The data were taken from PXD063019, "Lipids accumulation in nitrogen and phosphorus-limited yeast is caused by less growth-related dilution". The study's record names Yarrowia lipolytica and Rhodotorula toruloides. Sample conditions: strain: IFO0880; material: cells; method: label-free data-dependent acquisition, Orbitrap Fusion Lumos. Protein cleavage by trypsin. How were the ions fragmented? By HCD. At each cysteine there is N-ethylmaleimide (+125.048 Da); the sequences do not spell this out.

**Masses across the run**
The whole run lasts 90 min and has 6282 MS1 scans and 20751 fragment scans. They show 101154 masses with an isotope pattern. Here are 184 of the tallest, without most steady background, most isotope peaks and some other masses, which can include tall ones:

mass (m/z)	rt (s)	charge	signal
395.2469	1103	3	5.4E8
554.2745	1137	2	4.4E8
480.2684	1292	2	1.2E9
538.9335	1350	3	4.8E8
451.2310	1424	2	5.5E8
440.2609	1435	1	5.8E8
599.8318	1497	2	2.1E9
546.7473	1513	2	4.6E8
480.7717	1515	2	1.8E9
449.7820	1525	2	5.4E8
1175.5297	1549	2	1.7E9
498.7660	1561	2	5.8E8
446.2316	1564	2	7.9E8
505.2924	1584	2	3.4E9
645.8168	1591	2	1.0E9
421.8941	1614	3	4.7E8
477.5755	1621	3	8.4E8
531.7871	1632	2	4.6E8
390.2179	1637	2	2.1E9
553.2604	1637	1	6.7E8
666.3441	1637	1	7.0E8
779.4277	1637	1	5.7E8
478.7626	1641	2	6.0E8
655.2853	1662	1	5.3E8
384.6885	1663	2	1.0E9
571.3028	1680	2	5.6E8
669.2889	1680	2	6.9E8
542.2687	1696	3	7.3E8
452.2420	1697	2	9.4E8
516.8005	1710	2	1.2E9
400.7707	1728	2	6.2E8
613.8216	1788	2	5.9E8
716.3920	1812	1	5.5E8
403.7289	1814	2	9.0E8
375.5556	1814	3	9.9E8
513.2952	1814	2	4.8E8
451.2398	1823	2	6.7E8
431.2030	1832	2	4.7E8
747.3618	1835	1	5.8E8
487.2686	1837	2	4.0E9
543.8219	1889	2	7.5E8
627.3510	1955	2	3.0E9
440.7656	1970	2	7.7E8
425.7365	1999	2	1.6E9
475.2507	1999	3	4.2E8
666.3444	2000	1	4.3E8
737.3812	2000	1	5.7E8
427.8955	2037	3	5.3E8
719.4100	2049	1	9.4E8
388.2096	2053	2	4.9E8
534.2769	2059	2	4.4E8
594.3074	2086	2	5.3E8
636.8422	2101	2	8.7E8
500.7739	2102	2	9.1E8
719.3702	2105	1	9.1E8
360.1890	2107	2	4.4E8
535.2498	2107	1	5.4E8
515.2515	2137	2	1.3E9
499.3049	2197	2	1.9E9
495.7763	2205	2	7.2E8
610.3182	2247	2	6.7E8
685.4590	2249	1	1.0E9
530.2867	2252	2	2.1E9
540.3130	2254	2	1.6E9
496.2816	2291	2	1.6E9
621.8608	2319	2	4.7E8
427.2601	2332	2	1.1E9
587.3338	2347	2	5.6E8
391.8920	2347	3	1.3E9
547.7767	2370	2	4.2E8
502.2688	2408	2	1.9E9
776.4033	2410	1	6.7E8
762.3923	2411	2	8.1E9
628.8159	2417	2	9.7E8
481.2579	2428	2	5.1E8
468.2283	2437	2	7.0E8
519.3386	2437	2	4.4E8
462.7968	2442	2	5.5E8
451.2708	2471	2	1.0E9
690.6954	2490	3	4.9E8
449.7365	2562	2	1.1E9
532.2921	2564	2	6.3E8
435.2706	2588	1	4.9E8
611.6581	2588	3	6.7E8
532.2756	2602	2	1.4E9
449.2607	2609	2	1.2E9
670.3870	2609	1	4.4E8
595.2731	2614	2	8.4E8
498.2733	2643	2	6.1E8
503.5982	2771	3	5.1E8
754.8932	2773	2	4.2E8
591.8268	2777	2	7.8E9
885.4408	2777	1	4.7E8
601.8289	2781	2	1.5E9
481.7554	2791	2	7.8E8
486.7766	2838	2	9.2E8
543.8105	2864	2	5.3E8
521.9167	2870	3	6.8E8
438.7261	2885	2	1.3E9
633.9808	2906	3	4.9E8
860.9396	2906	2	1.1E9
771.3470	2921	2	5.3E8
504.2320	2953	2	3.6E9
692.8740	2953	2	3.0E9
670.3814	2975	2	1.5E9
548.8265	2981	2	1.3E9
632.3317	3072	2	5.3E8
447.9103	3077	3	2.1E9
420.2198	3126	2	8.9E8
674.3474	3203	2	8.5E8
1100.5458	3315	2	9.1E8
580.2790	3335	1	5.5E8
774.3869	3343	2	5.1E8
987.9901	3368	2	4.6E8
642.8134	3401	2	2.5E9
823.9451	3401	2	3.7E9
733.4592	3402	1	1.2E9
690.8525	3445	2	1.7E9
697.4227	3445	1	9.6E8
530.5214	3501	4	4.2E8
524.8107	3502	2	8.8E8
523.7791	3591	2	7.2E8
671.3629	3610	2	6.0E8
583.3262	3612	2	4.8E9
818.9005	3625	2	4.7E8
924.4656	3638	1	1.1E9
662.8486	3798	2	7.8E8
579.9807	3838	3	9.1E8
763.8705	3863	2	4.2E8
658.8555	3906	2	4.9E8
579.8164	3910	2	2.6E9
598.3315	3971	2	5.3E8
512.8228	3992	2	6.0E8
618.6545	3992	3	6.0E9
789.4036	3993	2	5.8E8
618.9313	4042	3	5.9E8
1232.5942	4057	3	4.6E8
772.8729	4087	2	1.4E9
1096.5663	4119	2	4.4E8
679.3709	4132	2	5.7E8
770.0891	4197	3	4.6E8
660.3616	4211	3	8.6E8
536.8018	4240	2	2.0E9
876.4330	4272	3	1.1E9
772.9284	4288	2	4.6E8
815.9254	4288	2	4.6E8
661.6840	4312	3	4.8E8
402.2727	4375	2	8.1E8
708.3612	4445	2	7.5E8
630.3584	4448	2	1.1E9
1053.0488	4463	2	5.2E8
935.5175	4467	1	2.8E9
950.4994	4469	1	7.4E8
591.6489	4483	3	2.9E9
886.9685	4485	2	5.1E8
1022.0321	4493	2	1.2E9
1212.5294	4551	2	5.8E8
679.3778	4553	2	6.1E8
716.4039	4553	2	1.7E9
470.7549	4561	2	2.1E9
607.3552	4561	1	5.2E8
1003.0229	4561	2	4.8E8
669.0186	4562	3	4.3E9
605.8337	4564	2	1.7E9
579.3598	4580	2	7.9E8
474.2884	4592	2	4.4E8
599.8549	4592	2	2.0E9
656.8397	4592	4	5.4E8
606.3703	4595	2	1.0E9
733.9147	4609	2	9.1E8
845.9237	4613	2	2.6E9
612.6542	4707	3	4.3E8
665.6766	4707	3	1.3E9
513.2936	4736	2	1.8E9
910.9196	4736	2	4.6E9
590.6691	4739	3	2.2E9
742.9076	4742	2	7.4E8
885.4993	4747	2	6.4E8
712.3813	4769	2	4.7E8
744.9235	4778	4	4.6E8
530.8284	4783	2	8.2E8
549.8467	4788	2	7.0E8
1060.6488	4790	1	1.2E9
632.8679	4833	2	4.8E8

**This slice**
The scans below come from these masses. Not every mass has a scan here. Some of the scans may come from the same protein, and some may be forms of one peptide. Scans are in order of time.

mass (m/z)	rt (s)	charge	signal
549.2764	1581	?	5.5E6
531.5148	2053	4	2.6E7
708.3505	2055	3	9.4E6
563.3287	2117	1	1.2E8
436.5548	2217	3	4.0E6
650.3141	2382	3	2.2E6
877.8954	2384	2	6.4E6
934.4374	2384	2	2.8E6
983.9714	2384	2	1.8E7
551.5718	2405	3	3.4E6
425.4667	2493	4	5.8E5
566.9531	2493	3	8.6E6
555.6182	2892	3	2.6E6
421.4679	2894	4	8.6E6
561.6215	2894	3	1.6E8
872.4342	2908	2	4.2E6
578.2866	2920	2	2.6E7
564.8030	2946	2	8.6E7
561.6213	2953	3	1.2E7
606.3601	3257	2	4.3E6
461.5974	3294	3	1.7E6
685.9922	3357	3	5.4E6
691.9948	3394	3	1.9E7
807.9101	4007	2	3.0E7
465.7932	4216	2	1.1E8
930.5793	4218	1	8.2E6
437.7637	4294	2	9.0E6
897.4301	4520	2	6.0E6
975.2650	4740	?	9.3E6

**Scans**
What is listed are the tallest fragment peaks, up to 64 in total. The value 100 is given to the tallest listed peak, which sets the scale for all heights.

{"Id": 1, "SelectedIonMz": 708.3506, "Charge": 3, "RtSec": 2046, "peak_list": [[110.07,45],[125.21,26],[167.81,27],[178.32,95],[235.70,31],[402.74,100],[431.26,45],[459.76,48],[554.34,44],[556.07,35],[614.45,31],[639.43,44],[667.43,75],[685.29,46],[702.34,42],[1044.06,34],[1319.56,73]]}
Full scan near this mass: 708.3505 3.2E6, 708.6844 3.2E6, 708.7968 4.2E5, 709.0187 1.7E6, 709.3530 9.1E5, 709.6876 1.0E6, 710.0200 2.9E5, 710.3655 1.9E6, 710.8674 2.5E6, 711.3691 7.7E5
Potential peptides: {"RVLGQLHGGPSSCSATGTNR": 0.90}
Labelled peaks: y13 (1319.56); b5 (554.34); b6 +L (667.43); b7++ +H (402.74); b8++ +G (431.26); b9++ +G (459.76); a6 (639.43); parent-H2O+++ (702.34); imm. H (110.07)

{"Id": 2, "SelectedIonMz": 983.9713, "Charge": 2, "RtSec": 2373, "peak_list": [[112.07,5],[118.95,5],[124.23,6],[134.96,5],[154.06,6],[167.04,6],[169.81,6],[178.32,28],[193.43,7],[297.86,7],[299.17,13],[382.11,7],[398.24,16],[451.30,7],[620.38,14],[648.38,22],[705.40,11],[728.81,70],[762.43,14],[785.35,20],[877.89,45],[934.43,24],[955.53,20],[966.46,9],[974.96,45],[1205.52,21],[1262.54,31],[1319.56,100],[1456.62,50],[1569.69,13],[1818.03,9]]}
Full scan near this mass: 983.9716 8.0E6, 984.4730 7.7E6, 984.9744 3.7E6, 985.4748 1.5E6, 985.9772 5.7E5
Potential peptides: {"VLGQLHGGPSSCSATGTNR": 0.90}
Labelled peaks: y11 (1205.52); y12 +G (1262.54); y13 +G (1319.56); y14 +H (1456.62); y14++ (728.81); y15 +L (1569.69); y15++ (785.35); y17++ +GQ (877.89); y18++ +L (934.43); b4 (398.24); b6 +LH (648.38); b7 +G (705.40); b8 +G (762.43); a6 (620.38); parent-H2O++ (974.96); int(LGQ) (299.17)

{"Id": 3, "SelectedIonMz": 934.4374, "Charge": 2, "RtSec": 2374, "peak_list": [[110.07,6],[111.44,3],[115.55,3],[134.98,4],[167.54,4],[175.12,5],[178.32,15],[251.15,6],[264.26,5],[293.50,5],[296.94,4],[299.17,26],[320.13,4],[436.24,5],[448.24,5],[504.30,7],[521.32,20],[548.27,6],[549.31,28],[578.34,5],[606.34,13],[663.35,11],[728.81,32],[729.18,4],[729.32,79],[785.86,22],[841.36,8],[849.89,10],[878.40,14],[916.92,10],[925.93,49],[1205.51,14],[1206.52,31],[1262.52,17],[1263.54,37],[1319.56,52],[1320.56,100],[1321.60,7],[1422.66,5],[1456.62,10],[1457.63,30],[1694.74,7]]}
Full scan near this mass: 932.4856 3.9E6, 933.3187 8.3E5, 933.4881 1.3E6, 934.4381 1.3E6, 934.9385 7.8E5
Compared with scan 2, the neutral mass is about 99.07 Da lighter. The two peak together, so the shorter may have broken off the longer in the ion source. The peaks in common include scan 2's y11, y12, y13, y14 and y14++. Shifted by that mass: that scan's b4 to 299.17 (b3 here), b6 to 549.31 (b5 here), b7 to 606.34 (b6 here), b8 to 663.35 (b7 here).
Potential peptides: {"LGQLHGGPSSCSATGTNR": 0.90}
Labelled peaks: y1 +R (175.12); y5 (548.27); y11 (1205.51); y12 +G (1262.52); y13 +G (1319.56); y14 +H (1456.62); y14++ (728.81); b3 +LGQ (299.17); b5 +LH (549.31); b6 +G (606.34); b7 +G (663.35); a5 (521.32); a6 (578.34); parent-NH3++ (925.93); imm. H (110.07)

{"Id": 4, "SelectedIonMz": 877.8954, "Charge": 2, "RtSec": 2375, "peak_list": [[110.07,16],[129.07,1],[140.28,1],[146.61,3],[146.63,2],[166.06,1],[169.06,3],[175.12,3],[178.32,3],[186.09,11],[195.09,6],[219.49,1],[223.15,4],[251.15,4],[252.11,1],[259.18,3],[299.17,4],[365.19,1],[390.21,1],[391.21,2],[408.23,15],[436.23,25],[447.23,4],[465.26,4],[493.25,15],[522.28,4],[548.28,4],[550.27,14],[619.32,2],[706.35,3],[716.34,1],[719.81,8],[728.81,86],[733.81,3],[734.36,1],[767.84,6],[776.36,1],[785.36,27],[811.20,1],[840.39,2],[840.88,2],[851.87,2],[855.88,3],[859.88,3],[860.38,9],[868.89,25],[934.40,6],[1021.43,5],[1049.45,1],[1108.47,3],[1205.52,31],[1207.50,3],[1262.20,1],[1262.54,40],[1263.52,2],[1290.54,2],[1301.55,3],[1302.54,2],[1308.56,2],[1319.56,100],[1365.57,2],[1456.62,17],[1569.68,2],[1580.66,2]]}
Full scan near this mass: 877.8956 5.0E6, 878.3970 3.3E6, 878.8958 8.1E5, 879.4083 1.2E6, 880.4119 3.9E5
Relative to scan 3, the neutral mass is about 113.08 Da lighter. The two peak together, so the shorter may have broken off the longer in the ion source. Recurring here: that scan's y1, y5, y11, y12, y13, y14 and y14++. Moved by the same mass: scan 3's b3 to 186.09 (b2 here), b5 to 436.23 (b4 here), b6 to 493.25 (b5 here), b7 to 550.27 (b6 here).
Potential peptides: {"GQLHGGPSSCSATGTNR": 0.99}
Labelled peaks: y1 +R (175.12); y3 +TN (390.21); y4 +G (447.23); y5 +T (548.28); y6 +A (619.32); y7 +S (706.35); y8 +C (934.40); y9 +S (1021.43); y10 +S (1108.47); y11 +P (1205.52); y12 +G (1262.54); y13 +G (1319.56); y14 +H (1456.62); y14++ (728.81); y15++ +L (785.36); b2 +GQ (186.09); b3 +L (299.17); b4 +H (436.23); b5 +G (493.25); b6 +G (550.27); b8 +PS (734.36); b10 +SC (1049.45); b12 +SA (1207.50); b13 +T (1308.56); b14 +G (1365.57); b15++ +T (733.81); b16 +N (1580.66); y13-H2O (1301.55); y13-NH3 (1302.54); y14-H2O++ (719.81); y15-H2O++ (776.36); y16-H2O++ (840.39); y16-NH3++ (840.88); b2-NH3 (169.06); b8-H2O (716.34); b13-H2O (1290.54); a4 (408.23); a5 (465.26); a6 (522.28); parent-H2O++ (868.89); int(HG) (195.09); int(LH-CO) (223.15); int(LH) (251.15); int(HGG) (252.11); int(LHGG) (365.19); imm. H (110.07)

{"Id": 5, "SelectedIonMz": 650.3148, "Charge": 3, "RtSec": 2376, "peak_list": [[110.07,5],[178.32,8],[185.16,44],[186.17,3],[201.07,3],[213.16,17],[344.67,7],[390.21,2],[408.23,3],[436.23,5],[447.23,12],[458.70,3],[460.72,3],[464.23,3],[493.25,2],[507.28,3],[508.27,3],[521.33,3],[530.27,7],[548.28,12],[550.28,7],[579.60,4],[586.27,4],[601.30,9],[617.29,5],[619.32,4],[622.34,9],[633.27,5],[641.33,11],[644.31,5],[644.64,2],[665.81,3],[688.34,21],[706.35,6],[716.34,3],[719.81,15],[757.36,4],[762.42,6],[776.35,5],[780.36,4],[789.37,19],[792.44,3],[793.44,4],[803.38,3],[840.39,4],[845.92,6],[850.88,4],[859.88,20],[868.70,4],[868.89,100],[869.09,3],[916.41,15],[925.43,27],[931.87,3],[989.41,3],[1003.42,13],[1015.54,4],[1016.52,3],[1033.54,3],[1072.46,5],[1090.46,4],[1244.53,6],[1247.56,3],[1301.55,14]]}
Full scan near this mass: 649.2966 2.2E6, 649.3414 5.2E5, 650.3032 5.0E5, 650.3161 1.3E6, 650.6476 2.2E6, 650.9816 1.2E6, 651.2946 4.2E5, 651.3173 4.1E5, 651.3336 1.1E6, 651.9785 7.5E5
Relative to scan 2, the neutral mass is about 18.01 Da lighter. Recurring here: scan 2's b8. Shifted by that mass, divided by the ion's charge: scan 2's y12 to 1244.53, y13 to 1301.55, y14++ to 719.81, y15++ to 776.35, y17++ to 868.89.
Potential peptides: {"VLGQLHGGPSSCS(-h2o)ATGTNR": 0.75, "VLGQLHGGPSS(-h2o)CSATGTNR": 0.10, "anything else": 0.15}
Same sequence; the site is what is uncertain.
Labelled peaks (first sequence): y3 +TNR (390.21); y4 +G (447.23); y5 +T (548.28); y6 +A (619.32); y7 +S(-h2o) (688.34); y7++ (344.67); y8++ +C (458.70); y9 +S (1003.42); y10 +S (1090.46); y12 +GP (1244.53); y13 +G (1301.55); y14++ +H (719.81); y15++ +L (776.35); y16++ +Q (840.39); y17++ +G (868.89); y17+++ (579.60); y18++ +L (925.43); y18+++ (617.29); b2 +VL (213.16); b8 (762.42); b11 +PSS (1033.54); b13++ +CS(-h2o) (665.81); b16++ +ATG (780.36); y5-H2O (530.27); y6-H2O (601.30); y17-H2O++ (859.88); b11-H2O (1015.54); b11-NH3 (1016.52); b11-H2O++ (508.27); a2 (185.16); parent-H2O+++ (644.31); parent-NH3+++ (644.64); int(GQLH) (436.23); imm. H (110.07); a2 13C (186.17)

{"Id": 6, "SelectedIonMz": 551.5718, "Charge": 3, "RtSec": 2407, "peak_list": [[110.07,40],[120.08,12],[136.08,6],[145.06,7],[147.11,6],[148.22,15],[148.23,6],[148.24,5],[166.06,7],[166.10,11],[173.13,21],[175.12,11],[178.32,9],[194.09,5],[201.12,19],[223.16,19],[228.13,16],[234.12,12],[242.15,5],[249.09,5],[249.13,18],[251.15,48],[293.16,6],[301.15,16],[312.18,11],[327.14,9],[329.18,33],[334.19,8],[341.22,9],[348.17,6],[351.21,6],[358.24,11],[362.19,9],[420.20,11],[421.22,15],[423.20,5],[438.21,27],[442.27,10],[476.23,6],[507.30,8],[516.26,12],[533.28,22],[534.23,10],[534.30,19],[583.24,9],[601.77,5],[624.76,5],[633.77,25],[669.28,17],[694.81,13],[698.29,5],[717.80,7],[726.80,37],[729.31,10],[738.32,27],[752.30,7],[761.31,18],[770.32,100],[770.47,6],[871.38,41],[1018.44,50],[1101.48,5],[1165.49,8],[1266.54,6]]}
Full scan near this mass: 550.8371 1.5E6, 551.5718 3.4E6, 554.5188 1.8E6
Potential peptides: {"ISGETM(ox)FTTCEHR": 0.99}
Labelled peaks: y1 +R (175.12); y2 +H (312.18); y4 +CE (669.28); y5 +T (770.32); y6 +T (871.38); y7 +F (1018.44); y8 +M(ox) (1165.49); y8++ (583.24); y9 +T (1266.54); y9++ (633.77); y10++ +E (698.29); y11++ +G (726.80); b2 +IS (201.12); y8-CH4SO (1101.48); y9-CH4SO++ (601.77); y9-H2O++ (624.76); y11-CH4SO++ (694.81); y11-H2O++ (717.80); y12-H2O++ (761.31); a2 (173.13); int(SG) (145.06); int(TM(ox)) (249.09); imm. H (110.07); imm. F (120.08)

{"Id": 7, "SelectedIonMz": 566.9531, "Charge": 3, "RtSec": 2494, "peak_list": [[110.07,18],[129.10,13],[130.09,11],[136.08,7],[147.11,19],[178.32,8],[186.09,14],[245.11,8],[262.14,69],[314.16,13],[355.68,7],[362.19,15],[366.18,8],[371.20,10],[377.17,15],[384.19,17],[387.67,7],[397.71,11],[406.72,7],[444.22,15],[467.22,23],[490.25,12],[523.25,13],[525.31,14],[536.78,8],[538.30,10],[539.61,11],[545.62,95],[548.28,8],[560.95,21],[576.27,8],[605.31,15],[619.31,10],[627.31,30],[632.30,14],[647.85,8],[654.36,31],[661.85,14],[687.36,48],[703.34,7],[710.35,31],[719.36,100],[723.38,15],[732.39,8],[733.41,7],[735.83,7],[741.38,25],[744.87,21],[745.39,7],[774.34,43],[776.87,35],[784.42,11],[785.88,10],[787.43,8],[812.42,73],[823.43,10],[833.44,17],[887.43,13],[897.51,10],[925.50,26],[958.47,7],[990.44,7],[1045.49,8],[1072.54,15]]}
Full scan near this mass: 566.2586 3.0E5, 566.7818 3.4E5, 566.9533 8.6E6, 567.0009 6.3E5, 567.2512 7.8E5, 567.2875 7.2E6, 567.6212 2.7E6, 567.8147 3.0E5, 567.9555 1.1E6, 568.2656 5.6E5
Potential peptides: {"RPISAESAIM(ox)HLDDK": 0.99}
Labelled peaks: y1 +K (147.11); y2 +D (262.14); y3 +D (377.17); y4 +L (490.25); y5 +H (627.31); y5++ (314.16); y6 +M(ox) (774.34); y6++ (387.67); y7 +I (887.43); y7++ (444.22); y8 +A (958.47); y9 +S (1045.49); y9++ (523.25); b5 (525.31); b6 +E (654.36); b7 +S (741.38); b7++ (371.20); b8 +A (812.42); b8++ (406.72); b9 +I (925.50); b10 +M(ox) (1072.54); b10++ (536.78); b11++ +H (605.31); b12++ +L (661.85); b13++ +D (719.36); b14++ +D (776.87); y1-H2O (129.10); y1-NH3 (130.09); y2-NH3 (245.11); y6-CH4SO++ (355.68); y7-CH4SO (823.43); b7-H2O (723.38); b7-H2O++ (362.19); b8-H2O++ (397.71); b13-H2O++ (710.35); a9 (897.51); parent-CH4SO+++ (545.62); parent-H2O+++ (560.95); int(HLD) (366.18); imm. H (110.07)

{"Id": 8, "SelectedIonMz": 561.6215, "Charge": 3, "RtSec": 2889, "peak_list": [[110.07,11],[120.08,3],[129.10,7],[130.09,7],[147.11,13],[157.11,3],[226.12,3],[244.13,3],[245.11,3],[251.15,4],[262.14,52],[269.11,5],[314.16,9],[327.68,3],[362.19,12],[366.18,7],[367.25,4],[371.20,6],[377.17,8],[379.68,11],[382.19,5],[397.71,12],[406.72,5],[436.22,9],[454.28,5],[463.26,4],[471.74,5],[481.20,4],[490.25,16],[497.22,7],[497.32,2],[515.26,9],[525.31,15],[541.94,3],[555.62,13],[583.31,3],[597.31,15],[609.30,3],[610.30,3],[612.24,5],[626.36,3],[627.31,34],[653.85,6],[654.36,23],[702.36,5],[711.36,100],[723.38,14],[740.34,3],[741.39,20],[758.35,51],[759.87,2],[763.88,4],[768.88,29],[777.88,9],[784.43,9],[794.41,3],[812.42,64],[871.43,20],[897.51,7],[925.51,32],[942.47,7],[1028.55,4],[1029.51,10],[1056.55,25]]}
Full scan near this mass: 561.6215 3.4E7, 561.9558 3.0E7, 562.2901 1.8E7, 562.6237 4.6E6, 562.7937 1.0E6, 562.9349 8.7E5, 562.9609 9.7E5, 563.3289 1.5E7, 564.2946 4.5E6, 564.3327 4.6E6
Relative to scan 7, the neutral mass is about 15.99 Da lighter. Shared peaks include scan 7's b8++, b9, y1, y2, y3, y4, y5 and y5++. Shifted by that mass, divided by the ion's charge: that scan's b10 to 1056.55, b11++ to 597.31, b12++ to 653.85, b13++ to 711.36, b14++ to 768.88.
Potential peptides: {"RPISAESAIMHLDDK": 0.99}
Labelled peaks: y1 +K (147.11); y2 +D (262.14); y3 +D (377.17); y4 +L (490.25); y5 +H (627.31); y5++ (314.16); y6 +M (758.35); y6++ (379.68); y7 +I (871.43); y7++ (436.22); y8 +A (942.47); y8++ (471.74); y9 +S (1029.51); y9++ (515.26); y14++ (763.88); b3 +RPI (367.25); b4 +S (454.28); b5 +A (525.31); b6 +E (654.36); b6++ (327.68); b7 +S (741.39); b7++ (371.20); b8 +A (812.42); b8++ (406.72); b9 +I (925.51); b9++ (463.26); b10 +M (1056.55); b11++ +H (597.31); b12++ +L (653.85); b13++ +D (711.36); b14++ +D (768.88); y1-H2O (129.10); y1-NH3 (130.09); y2-H2O (244.13); y2-NH3 (245.11); y5-H2O (609.30); y6-H2O (740.34); b7-H2O (723.38); b7-H2O++ (362.19); b8-H2O (794.41); b8-H2O++ (397.71); b13-H2O++ (702.36); b14-H2O++ (759.87); a5 (497.32); a6 (626.36); a8 (784.43); a9 (897.51); a10 (1028.55); parent-H2O+++ (555.62); int(HL) (251.15); int(MH) (269.11); int(HLD) (366.18); int(IMH) (382.19); int(HLDD) (481.20); int(MHLD) (497.22); imm. H (110.07)

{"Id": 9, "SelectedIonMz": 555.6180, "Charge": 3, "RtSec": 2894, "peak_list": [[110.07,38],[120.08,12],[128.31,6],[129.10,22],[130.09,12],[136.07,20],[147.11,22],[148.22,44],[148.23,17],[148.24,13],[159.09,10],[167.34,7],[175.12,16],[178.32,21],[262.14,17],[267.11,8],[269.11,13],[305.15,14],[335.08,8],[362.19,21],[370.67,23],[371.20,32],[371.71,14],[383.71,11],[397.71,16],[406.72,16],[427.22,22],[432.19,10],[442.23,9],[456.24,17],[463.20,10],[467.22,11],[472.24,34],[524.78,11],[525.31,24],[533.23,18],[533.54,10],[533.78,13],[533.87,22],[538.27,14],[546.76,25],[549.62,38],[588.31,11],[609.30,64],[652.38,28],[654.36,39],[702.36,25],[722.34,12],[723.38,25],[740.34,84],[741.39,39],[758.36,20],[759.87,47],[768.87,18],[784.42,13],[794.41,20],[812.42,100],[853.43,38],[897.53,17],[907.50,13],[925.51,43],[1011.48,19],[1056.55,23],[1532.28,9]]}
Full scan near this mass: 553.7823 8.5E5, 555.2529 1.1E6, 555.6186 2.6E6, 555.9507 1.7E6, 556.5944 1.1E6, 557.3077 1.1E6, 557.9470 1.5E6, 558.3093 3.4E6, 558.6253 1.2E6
Relative to scan 8, this peptide measures about 18.01 Da lighter. Recurring here: that scan's b7, b7++, b8, b8++, b9, b10, y1 and y2. Shifted by that mass, divided by the ion's charge: that scan's b13++ to 702.36, b14++ to 759.87, y4 to 472.24, y5 to 609.30, y5++ to 305.15.
Potential peptides: {"RPISAESAIMHLD(-h2o)DK": 0.85, "anything else": 0.15}
Labelled peaks: y1 +K (147.11); y2 +D (262.14); y4 +LD(-h2o) (472.24); y5 +H (609.30); y5++ (305.15); y6 +M (740.34); y6++ (370.67); y7 +I (853.43); y7++ (427.22); y9 +SA (1011.48); b5 (525.31); b6 +E (654.36); b7 +S (741.39); b7++ (371.20); b8 +A (812.42); b8++ (406.72); b9 +I (925.51); b10 +M (1056.55); b13++ +HLD(-h2o) (702.36); b14++ +D (759.87); y1-H2O (129.10); y1-NH3 (130.09); y6-H2O (722.34); b3-H2O++ (175.12); b7-H2O (723.38); b7-H2O++ (362.19); b8-H2O (794.41); b8-H2O++ (397.71); b9-H2O (907.50); b11-H2O++ (588.31); parent-H2O+++ (549.62); int(MH) (269.11); int(HLD(-h2o)D) (463.20); imm. H (110.07)

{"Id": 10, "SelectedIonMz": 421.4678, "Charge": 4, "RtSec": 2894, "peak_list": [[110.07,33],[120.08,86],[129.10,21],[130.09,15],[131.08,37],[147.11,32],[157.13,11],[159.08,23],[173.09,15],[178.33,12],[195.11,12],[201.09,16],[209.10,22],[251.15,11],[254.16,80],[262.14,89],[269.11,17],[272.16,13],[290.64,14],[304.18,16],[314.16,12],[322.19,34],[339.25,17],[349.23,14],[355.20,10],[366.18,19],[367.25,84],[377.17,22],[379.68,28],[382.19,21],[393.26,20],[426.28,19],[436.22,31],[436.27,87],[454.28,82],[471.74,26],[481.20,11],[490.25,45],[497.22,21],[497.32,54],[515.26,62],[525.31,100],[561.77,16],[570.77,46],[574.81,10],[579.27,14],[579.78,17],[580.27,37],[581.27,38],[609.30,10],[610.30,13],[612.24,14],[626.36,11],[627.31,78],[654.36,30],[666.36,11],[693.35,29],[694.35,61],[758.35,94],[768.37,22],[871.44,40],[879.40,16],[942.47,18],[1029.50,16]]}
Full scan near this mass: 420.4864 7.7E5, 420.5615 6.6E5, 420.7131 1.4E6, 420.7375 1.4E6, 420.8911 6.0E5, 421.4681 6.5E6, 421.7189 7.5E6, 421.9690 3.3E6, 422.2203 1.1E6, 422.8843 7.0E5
The same neutral mass as scan 8, in a different charge state and at about the same time. Shared peaks include scan 8's y6, y6++, y7, y7++, y8, y8++, y9 and y9++.
Potential peptides: {"RPISAESAIMHLDDK": 0.99}
Labelled peaks: y1 +K (147.11); y2 +D (262.14); y3 +D (377.17); y4 +L (490.25); y5 +H (627.31); y5++ (314.16); y6 +M (758.35); y6++ (379.68); y7 +I (871.44); y7++ (436.22); y8 +A (942.47); y8++ (471.74); y9 +S (1029.50); y9++ (515.26); y10++ +E (579.78); b2 +RP (254.16); b3 +I (367.25); b4 +S (454.28); b5 +A (525.31); b6 +E (654.36); y1-H2O (129.10); y1-NH3 (130.09); y5-H2O (609.30); y10-H2O++ (570.77); b3-H2O (349.23); b4-H2O (436.27); a3 (339.25); a4 (426.28); a5 (497.32); a6 (626.36); int(SA-CO) (131.08); int(SA) (159.08); int(AE-CO) (173.09); int(AE) (201.09); int(HL) (251.15); int(MH) (269.11); int(ISA) (272.16); int(HLD) (366.18); int(IMH) (382.19); int(HLDD) (481.20); int(MHLD) (497.22); imm. H (110.07)

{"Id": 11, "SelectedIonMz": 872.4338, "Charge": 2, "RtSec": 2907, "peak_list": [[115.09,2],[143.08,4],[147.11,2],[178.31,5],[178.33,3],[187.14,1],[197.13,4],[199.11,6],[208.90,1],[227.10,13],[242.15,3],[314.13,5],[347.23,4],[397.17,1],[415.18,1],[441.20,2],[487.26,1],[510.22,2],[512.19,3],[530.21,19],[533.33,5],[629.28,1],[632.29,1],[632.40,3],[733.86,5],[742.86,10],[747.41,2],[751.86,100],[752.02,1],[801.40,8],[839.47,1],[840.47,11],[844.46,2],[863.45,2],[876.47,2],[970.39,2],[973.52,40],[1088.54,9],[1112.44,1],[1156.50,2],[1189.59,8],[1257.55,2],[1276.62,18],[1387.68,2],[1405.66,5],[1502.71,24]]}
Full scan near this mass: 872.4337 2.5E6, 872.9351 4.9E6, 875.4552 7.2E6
Potential peptides: {"AAVPESTDPEDVSVTVK": 0.99}
Labelled peaks: y1 +K (147.11); y3 +TV (347.23); y5 +SV (533.33); y6 +V (632.40); y7 +D (747.41); y8 +E (876.47); y9 +P (973.52); y9++ (487.26); y10 +D (1088.54); y11 +T (1189.59); y12 +S (1276.62); y13 +E (1405.66); y14 +P (1502.71); y14++ (751.86); y15++ +V (801.40); b2 +AA (143.08); b3 +V (242.15); y14-H2O++ (742.86); a2 (115.09); int(VP) (197.13); int(PE-CO) (199.11); int(PE) (227.10); int(PES) (314.13); int(PEST) (415.18); int(PEDV) (441.20); int(PESTD) (530.21)

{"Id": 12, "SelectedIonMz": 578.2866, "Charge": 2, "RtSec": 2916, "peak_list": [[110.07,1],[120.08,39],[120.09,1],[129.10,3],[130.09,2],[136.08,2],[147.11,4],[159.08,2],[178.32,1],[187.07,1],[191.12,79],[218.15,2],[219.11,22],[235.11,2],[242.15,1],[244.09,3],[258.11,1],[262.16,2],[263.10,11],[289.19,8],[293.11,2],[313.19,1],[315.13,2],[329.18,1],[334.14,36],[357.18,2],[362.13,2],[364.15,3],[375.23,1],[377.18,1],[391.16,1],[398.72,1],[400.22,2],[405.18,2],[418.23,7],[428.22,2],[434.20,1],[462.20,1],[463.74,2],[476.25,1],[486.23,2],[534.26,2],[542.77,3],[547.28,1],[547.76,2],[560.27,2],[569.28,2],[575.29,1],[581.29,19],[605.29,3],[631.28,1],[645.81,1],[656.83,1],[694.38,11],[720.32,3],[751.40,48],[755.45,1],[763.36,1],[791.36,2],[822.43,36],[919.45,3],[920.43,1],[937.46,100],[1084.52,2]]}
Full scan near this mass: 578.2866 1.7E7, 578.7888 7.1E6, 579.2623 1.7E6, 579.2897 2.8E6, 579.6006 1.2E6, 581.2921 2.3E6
Potential peptides: {"AFDAGLYEAAK": 0.99}
Labelled peaks: y1 +K (147.11); y2 +A (218.15); y3 +A (289.19); y4 +E (418.23); y5 +Y (581.29); y6 +L (694.38); y7 +G (751.40); y8 +A (822.43); y9 +D (937.46); y10 +F (1084.52); y10++ (542.77); b2 +AF (219.11); b3 +D (334.14); b4 +A (405.18); b5 +G (462.20); b6 +L (575.29); y1-H2O (129.10); y1-NH3 (130.09); y4-H2O (400.22); y9-H2O (919.45); y10-NH3++ (534.26); a2 (191.12); a4 (377.18); a5 (434.20); parent-H2O++ (569.28); int(DA-CO) (159.08); int(DA) (187.07); int(FD-CO) (235.11); int(AGL) (242.15); int(DAG) (244.09); int(FD) (263.10); int(YE) (293.11); int(DAGL) (357.18); int(YEA) (364.15); int(FDAG) (391.16); imm. F (120.08); imm. Y (136.08)

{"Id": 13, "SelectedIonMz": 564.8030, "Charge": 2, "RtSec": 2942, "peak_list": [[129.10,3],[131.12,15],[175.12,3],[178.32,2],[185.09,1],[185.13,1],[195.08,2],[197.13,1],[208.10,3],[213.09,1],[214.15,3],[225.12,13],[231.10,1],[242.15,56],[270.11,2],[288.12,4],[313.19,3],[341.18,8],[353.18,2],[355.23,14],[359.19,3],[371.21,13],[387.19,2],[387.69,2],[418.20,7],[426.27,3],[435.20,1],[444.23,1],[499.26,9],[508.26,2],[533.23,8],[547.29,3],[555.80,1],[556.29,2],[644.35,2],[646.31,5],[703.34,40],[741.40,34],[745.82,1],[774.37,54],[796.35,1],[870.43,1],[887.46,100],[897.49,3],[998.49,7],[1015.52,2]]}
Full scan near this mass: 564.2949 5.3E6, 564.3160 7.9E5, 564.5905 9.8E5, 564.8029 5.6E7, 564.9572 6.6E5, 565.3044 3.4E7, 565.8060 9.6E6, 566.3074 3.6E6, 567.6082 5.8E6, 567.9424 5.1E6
Potential peptides: {"LQLAGLDNER": 0.99}
Labelled peaks: y1 +R (175.12); y3 +NE (418.20); y4 +D (533.23); y5 +L (646.31); y6 +G (703.34); y7 +A (774.37); y7++ (387.69); y8 +L (887.46); y8++ (444.23); y9 +Q (1015.52); y9++ (508.26); b2 +LQ (242.15); b3 +L (355.23); b4 +A (426.27); y8-NH3 (870.43); y9-NH3 (998.49); y9-H2O++ (499.26); b2-NH3 (225.12); a2 (214.15); parent-H2O++ (555.80); parent-NH3++ (556.29); int(LA) (185.13); int(QLA) (313.19)

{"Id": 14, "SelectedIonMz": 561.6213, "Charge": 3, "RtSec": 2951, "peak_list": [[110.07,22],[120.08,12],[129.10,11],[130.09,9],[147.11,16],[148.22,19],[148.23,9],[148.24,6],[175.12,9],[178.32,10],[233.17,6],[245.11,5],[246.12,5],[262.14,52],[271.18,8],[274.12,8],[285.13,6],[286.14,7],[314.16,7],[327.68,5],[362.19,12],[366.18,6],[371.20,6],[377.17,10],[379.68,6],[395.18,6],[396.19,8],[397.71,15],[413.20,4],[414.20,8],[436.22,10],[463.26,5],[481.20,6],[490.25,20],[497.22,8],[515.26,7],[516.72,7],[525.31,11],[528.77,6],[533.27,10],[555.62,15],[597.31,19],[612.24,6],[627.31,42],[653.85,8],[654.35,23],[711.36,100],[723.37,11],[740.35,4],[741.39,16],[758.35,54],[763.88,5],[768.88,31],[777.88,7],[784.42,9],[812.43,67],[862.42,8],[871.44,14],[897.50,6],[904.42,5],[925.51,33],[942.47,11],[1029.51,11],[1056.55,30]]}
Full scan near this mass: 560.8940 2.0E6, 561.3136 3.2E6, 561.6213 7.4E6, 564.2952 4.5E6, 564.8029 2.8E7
Same neutral mass as scan 10, at another charge. The peaks in common include scan 10's y5++, y6, y6++, y7, y7++, y8, y9 and y9++.
Potential peptides: {"RPISAESAIMHLDDK": 0.99}
Labelled peaks: y1 +K (147.11); y2 +D (262.14); y3 +D (377.17); y4 +L (490.25); y5 +H (627.31); y5++ (314.16); y6 +M (758.35); y6++ (379.68); y7 +I (871.44); y7++ (436.22); y8 +A (942.47); y9 +S (1029.51); y9++ (515.26); y14++ (763.88); b5 (525.31); b6 +E (654.35); b6++ (327.68); b7 +S (741.39); b7++ (371.20); b8 +A (812.43); b9 +I (925.51); b9++ (463.26); b10 +M (1056.55); b10++ (528.77); b11++ +H (597.31); b12++ +L (653.85); b13++ +D (711.36); b14++ +D (768.88); y1-H2O (129.10); y1-NH3 (130.09); y2-NH3 (245.11); y6-H2O (740.35); b3-H2O++ (175.12); b7-H2O (723.37); b7-H2O++ (362.19); b8-H2O++ (397.71); parent-H2O+++ (555.62); int(HLD) (366.18); int(HLDD) (481.20); int(MHLD) (497.22); imm. H (110.07)

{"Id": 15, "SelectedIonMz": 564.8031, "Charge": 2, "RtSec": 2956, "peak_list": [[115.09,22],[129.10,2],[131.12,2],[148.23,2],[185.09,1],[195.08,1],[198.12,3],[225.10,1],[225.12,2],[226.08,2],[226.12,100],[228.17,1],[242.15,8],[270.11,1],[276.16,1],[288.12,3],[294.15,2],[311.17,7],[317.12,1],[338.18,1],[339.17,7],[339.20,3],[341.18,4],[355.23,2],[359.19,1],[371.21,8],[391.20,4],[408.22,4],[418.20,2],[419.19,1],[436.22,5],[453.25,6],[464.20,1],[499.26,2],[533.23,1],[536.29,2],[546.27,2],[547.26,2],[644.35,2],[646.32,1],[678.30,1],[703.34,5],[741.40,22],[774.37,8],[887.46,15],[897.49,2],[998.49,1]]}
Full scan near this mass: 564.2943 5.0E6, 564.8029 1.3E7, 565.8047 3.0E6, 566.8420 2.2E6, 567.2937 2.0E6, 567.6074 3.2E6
The same precursor as scan 13 and at about the same time. Shared peaks include scan 13's b2, b3, y3, y4, y5, y6, y7 and y8.
Potential peptides: {"LQLAGLDNER": 0.99}
Labelled peaks: y3 +NER (418.20); y4 +D (533.23); y5 +L (646.32); y6 +G (703.34); y7 +A (774.37); y8 +L (887.46); b2 +LQ (242.15); b3 +L (355.23); y9-NH3 (998.49); y9-H2O++ (499.26); b2-NH3 (225.12)

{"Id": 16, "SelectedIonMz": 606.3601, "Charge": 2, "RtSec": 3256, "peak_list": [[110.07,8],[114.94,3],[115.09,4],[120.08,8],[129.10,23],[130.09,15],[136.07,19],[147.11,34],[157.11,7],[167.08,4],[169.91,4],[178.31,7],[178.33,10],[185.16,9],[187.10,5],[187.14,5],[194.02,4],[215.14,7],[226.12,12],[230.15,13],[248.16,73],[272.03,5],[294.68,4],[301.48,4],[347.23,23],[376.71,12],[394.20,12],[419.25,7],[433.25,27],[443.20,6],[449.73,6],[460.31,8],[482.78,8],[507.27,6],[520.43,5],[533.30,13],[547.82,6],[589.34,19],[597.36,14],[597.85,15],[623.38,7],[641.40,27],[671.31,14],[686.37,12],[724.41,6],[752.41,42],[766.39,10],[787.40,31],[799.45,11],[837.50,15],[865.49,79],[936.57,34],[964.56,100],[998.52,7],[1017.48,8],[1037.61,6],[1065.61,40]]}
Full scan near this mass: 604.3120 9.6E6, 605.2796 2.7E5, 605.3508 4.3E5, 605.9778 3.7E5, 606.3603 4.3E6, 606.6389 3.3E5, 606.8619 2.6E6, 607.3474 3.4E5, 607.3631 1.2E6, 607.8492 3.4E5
Potential peptides: {"RYGIVYLVTK": 0.99}
Labelled peaks: y1 +K (147.11); y2 +T (248.16); y3 +V (347.23); y4 +L (460.31); y5 +Y (623.38); b5 (589.34); b6 +Y (752.41); b6++ (376.71); b7 +L (865.49); b7++ (433.25); b8 +V (964.56); b8++ (482.78); b9 +T (1065.61); b9++ (533.30); y1-H2O (129.10); y1-NH3 (130.09); y2-H2O (230.15); y9-H2O (1037.61); a6 (724.41); a7 (837.50); parent-H2O++ (597.36); parent-NH3++ (597.85); imm. Y (136.07)

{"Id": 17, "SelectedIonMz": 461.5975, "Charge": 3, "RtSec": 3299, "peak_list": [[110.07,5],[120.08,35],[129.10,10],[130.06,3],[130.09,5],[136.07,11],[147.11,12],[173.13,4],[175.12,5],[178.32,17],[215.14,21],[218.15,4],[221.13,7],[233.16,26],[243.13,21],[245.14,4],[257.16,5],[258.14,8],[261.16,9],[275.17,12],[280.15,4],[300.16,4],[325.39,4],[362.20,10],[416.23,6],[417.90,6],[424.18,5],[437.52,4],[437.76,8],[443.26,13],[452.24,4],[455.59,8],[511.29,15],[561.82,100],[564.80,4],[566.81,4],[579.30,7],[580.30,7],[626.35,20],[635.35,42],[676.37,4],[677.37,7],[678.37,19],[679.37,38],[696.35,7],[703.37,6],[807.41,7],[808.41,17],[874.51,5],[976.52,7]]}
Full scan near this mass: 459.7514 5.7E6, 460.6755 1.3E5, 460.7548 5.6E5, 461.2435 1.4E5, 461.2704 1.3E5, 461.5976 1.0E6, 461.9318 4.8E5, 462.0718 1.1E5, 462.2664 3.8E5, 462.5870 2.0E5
Potential peptides: {"LFTFAVRTATGAK": 0.99}
Labelled peaks: y1 +K (147.11); y2 +A (218.15); y3 +G (275.17); y9 (874.51); y9++ (437.76); y10++ +F (511.29); y11++ +T (561.82); y12++ +F (635.35); b2 +LF (261.16); b3 +T (362.20); b6 +FAV (679.37); y1-H2O (129.10); y1-NH3 (130.09); y3-H2O (257.16); y3-NH3 (258.14); y12-H2O++ (626.35); a2 (233.16); parent-H2O+++ (455.59); imm. F (120.08)

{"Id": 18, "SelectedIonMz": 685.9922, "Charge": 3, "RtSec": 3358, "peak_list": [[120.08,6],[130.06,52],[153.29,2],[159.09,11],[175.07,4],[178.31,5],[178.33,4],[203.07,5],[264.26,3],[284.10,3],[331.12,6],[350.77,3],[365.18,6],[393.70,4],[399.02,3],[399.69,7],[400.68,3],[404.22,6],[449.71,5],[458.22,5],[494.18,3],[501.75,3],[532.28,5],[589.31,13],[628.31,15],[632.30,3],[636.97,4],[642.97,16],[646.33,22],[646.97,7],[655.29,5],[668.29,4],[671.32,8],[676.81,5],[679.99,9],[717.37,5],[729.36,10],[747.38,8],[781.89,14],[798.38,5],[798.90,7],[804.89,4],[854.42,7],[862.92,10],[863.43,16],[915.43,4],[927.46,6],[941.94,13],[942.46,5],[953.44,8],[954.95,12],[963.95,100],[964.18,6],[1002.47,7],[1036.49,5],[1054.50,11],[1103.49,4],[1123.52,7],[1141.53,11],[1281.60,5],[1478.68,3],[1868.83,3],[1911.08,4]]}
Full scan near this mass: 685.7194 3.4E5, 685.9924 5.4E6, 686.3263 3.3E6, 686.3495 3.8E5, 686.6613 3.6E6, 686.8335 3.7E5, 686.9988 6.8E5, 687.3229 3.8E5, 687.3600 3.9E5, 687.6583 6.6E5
Potential peptides: {"SDQYGRVFTSWT(-h2o)GGGAAASR": 0.85, "anything else": 0.15}
Labelled peaks: y4 (404.22); y6 +GA (532.28); y7 +G (589.31); y8 +G (646.33); y9 +T(-h2o) (729.36); y9++ (365.18); y10 +W (915.43); y10++ (458.22); y11 +S (1002.47); y11++ (501.75); y16++ (781.89); y17++ +Y (863.43); y18++ +Q (927.46); b2 +SD (203.07); b3 +Q (331.12); b4 +Y (494.18); b8 (953.44); b9 +T (1054.50); b10 +S (1141.53); y8-H2O (628.31); y10-NH3++ (449.71); y17-H2O++ (854.42); b9-H2O (1036.49); b10-H2O (1123.52); b11-H2O++ (655.29); a2 (175.07); parent-H2O+++ (679.99); imm. F (120.08); imm. W (159.09)

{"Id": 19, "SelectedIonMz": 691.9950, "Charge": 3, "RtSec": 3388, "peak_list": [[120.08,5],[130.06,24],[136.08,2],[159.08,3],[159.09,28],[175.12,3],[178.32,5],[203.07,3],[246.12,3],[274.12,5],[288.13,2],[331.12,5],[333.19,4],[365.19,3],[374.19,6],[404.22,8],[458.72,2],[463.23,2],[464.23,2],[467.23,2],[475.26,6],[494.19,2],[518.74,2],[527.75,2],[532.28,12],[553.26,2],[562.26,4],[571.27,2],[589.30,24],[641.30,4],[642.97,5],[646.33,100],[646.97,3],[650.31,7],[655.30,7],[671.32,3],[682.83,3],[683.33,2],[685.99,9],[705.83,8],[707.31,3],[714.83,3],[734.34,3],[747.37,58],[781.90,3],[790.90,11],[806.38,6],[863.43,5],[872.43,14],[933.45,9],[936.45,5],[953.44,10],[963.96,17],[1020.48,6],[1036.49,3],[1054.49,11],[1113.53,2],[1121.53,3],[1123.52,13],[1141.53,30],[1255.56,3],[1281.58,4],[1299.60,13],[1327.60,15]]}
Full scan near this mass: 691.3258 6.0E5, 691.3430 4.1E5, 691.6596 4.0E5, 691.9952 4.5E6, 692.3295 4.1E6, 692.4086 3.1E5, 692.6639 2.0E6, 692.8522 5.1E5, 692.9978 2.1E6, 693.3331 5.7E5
Compared with scan 18, this peptide measures about 18.01 Da heavier. Recurring here: scan 18's b4, b8, b9, b10, y4, y6, y7 and y8. Moved by the same mass, divided by the ion's charge: scan 18's y9 to 747.37, y9++ to 374.19, y10 to 933.45, y10++ to 467.23, y11 to 1020.48.
Potential peptides: {"SDQYGRVFTSWTGGGAAASR": 0.99}
Labelled peaks: y1 +R (175.12); y3 +AS (333.19); y4 +A (404.22); y5 +A (475.26); y6 +G (532.28); y7 +G (589.30); y8 +G (646.33); y9 +T (747.37); y9++ (374.19); y10 +W (933.45); y10++ (467.23); y11 +S (1020.48); y12 +T (1121.53); y16++ (790.90); y17++ +Y (872.43); y18++ +Q (936.45); b2 +SD (203.07); b3 +Q (331.12); b4 +Y (494.19); b6 +GR (707.31); b7 +V (806.38); b8 +F (953.44); b9 +T (1054.49); b9++ (527.75); b10 +S (1141.53); b10++ (571.27); b11 +W (1327.60); b12++ +T (714.83); y9-H2O++ (365.19); y10-NH3++ (458.72); y16-H2O++ (781.90); y17-H2O++ (863.43); b9-H2O (1036.49); b9-H2O++ (518.74); b10-H2O (1123.52); b10-H2O++ (562.26); b11-H2O++ (655.30); b12-H2O++ (705.83); b13-H2O++ (734.34); a10 (1113.53); parent-H2O+++ (685.99); int(TG) (159.08); int(SW-CO) (246.12); int(SW) (274.12); int(WT) (288.13); imm. F (120.08); imm. Y (136.08); imm. W (159.09)

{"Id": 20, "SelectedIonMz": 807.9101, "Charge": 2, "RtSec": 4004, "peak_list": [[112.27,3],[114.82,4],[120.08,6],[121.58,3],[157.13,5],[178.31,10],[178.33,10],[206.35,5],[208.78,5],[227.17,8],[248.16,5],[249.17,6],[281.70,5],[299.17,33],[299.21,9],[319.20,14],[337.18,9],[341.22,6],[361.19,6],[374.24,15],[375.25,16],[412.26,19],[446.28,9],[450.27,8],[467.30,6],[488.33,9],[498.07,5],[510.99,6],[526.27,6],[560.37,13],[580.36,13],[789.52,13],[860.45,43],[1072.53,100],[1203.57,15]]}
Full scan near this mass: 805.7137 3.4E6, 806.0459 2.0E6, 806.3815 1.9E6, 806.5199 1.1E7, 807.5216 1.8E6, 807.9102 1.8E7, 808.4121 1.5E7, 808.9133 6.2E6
Potential peptides: {"ALNLMPDPTGLGNSSK": 0.60, "ALNLMPDPTGIGNSSK": 0.30}
Leucine and isoleucine cannot be told apart here.
Labelled peaks (first sequence): y9 (860.45); y11 +PD (1072.53); y12 +M (1203.57); b3 +ALN (299.17); b4 +L (412.26); b5-NH3 (526.27); int(LNL) (341.22)

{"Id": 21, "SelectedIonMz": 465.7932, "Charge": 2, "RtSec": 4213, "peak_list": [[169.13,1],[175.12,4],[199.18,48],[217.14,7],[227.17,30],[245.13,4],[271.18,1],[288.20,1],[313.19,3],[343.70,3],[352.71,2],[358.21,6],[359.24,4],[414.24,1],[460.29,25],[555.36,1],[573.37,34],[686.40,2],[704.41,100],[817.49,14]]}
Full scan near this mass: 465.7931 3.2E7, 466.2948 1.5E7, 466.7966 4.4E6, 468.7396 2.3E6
Potential peptides: {"LLMLTAIR": 0.99}
Labelled peaks: y1 +R (175.12); y2 +I (288.20); y3 +A (359.24); y4 +T (460.29); y5 +L (573.37); y6 +M (704.41); y6++ (352.71); y7 +L (817.49); b2 +LL (227.17); b3 +M (358.21); y2-NH3 (271.18); y5-H2O (555.36); y6-H2O (686.40); y6-H2O++ (343.70); a2 (199.18); int(LM-CO) (217.14); int(LM) (245.13)

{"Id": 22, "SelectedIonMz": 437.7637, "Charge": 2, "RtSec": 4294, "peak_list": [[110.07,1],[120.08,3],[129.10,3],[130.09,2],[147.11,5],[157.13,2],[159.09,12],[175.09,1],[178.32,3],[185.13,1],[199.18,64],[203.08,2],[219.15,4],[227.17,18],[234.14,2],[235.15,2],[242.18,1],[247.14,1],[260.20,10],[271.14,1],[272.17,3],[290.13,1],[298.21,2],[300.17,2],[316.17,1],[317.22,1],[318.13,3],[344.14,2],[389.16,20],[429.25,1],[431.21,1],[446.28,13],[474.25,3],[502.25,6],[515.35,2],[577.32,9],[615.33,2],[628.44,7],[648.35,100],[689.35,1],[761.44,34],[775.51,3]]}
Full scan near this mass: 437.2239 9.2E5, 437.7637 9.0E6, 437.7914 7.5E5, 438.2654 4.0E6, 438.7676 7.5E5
Potential peptides: {"LLAMWLK": 0.99}
Labelled peaks: y1 +K (147.11); y2 +L (260.20); y3 +W (446.28); y4 +M (577.32); y5 +A (648.35); y6 +L (761.44); b2 +LL (227.17); b3 +A (298.21); b4 +M (429.25); b5 +W (615.33); y1-H2O (129.10); y1-NH3 (130.09); y2-H2O (242.18); y5-NH3++ (316.17); a2 (199.18); int(LA-CO) (157.13); int(AM-CO) (175.09); int(LA) (185.13); int(AM) (203.08); int(WL-CO) (272.17); int(MW-CO) (290.13); int(WL) (300.17); int(MW) (318.13); int(AMW) (389.16); int(MWL) (431.21); int(LAMW) (502.25); imm. W (159.09)

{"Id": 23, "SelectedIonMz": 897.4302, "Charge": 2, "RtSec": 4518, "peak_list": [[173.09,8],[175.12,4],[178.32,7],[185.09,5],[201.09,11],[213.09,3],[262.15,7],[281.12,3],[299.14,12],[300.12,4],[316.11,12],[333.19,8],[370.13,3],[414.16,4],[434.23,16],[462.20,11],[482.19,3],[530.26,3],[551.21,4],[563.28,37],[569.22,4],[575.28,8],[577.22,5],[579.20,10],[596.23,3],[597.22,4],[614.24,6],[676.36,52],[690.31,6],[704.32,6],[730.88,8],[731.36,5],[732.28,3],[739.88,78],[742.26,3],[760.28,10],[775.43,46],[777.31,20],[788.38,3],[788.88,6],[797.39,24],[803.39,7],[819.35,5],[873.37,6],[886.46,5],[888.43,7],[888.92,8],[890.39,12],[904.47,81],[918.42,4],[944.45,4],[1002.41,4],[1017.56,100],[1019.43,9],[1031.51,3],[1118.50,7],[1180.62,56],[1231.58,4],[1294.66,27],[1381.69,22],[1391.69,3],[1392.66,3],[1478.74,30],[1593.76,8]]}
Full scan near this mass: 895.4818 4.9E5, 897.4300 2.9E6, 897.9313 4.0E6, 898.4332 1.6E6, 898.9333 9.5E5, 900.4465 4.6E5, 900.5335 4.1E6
Potential peptides: {"AEDPSNYLEVIETASR": 0.99}
Labelled peaks: y1 +R (175.12); y2 +S (262.15); y3 +A (333.19); y4 +T (434.23); y5 +E (563.28); y6 +I (676.36); y7 +V (775.43); y8 +E (904.47); y9 +L (1017.56); y10 +Y (1180.62); y11 +N (1294.66); y12 +S (1381.69); y13 +P (1478.74); y13++ (739.88); y14 +D (1593.76); y14++ (797.39); b2 +AE (201.09); b3 +D (316.11); b6 +PSN (614.24); b7 +Y (777.31); b8 +L (890.39); b9 +E (1019.43); b10 +V (1118.50); b11 +I (1231.58); y8-H2O (886.46); y13-H2O++ (730.88); y13-NH3++ (731.36); y14-H2O++ (788.38); y14-NH3++ (788.88); b5-H2O (482.19); b6-H2O (596.23); b6-NH3 (597.22); b7-NH3 (760.28); b8-NH3 (873.37); b9-NH3 (1002.41); a2 (173.09); parent-H2O++ (888.43); parent-NH3++ (888.92); int(PS) (185.09); int(DP) (213.09); int(PSN-H2O) (281.12); int(PSN) (299.14); int(DPS) (300.12); int(DPSN) (414.16); int(PSNY) (462.20); int(PSNYL) (575.28); int(PSNYLE) (704.32)

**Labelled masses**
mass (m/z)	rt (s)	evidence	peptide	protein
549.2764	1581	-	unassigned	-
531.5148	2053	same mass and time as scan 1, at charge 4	RVLGQLHGGPSSCSATGTNR	Protease 1 (P15636) of Achromobacter lyticus, a contaminant
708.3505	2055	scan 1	RVLGQLHGGPSSCSATGTNR	Protease 1 (P15636) of Achromobacter lyticus, a contaminant
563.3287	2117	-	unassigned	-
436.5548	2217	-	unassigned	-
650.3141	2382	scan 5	VLGQLHGGPSSCS(-h2o)ATGTNR (site uncertain)	Protease 1 (P15636) of Achromobacter lyticus, a contaminant
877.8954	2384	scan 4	GQLHGGPSSCSATGTNR	Protease 1 (P15636) of Achromobacter lyticus, a contaminant
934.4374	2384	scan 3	LGQLHGGPSSCSATGTNR	Protease 1 (P15636) of Achromobacter lyticus, a contaminant
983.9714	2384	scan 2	VLGQLHGGPSSCSATGTNR	Protease 1 (P15636) of Achromobacter lyticus, a contaminant
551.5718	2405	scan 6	ISGETM(ox)FTTCEHR	Clathrin heavy chain (A0A0K3CHW1)
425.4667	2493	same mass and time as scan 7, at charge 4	RPISAESAIM(ox)HLDDK	Clathrin heavy chain (A0A0K3CHW1)
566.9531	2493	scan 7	RPISAESAIM(ox)HLDDK	Clathrin heavy chain (A0A0K3CHW1)
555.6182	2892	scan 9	RPISAESAIMHLD(-h2o)DK	Clathrin heavy chain (A0A0K3CHW1)
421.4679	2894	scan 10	RPISAESAIMHLDDK	Clathrin heavy chain (A0A0K3CHW1)
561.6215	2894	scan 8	RPISAESAIMHLDDK	Clathrin heavy chain (A0A0K3CHW1)
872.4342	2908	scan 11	AAVPESTDPEDVSVTVK	Clathrin heavy chain (A0A0K3CHW1)
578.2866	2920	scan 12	AFDAGLYEAAK	Clathrin heavy chain (A0A0K3CHW1)
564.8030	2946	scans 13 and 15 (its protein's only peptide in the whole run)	LQLAGLDNER	Uncharacterized protein (A0A2T0A677) (rests on one peptide)
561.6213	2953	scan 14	RPISAESAIMHLDDK	Clathrin heavy chain (A0A0K3CHW1)
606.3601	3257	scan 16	RYGIVYLVTK	Clathrin heavy chain (A0A0K3CHW1)
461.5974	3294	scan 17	LFTFAVRTATGAK	Clathrin heavy chain (A0A0K3CHW1)
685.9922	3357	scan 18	SDQYGRVFTSWT(-h2o)GGGAAASR	Protease 1 (P15636) of Achromobacter lyticus, a contaminant
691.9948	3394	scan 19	SDQYGRVFTSWTGGGAAASR	Protease 1 (P15636) of Achromobacter lyticus, a contaminant
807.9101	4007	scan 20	ALNLMPDPTGLGNSSK (I or L uncertain)	DNA mismatch repair protein MSH2 (A0A0K3CK95)
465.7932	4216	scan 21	LLMLTAIR	Clathrin heavy chain (A0A0K3CHW1)
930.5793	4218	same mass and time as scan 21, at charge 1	LLMLTAIR	Clathrin heavy chain (A0A0K3CHW1)
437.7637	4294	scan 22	LLAMWLK	DNA mismatch repair protein MSH2 (A0A0K3CK95)
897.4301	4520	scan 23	AEDPSNYLEVIETASR	Clathrin heavy chain (A0A0K3CHW1)
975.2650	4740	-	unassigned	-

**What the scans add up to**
- Scans 1, 2, 3, 4, 5, 18 and 19: 5 peptides of Protease 1 (P15636, Achromobacter lyticus), a common contaminant. These scans cover residues 409-448 of its 653 residues.
- Scans 6, 7, 8, 9, 10, 11, 12, 14, 16, 17, 21 and 23: 8 peptides of Clathrin heavy chain (FGENESH: predicted gene_5.177, A0A0K3CHW1). These scans cover residues 63-77, 228-240, 281-290, 310-322, 990-1006, 1040-1047, 1144-1159 and 1218-1228 of its 1662 residues.
- Scans 20 and 22: 2 peptides of DNA mismatch repair protein MSH2 (FGENESH: predicted gene_10.56, A0A0K3CK95). These scans cover residues 313-328 and 347-353 of its 986 residues.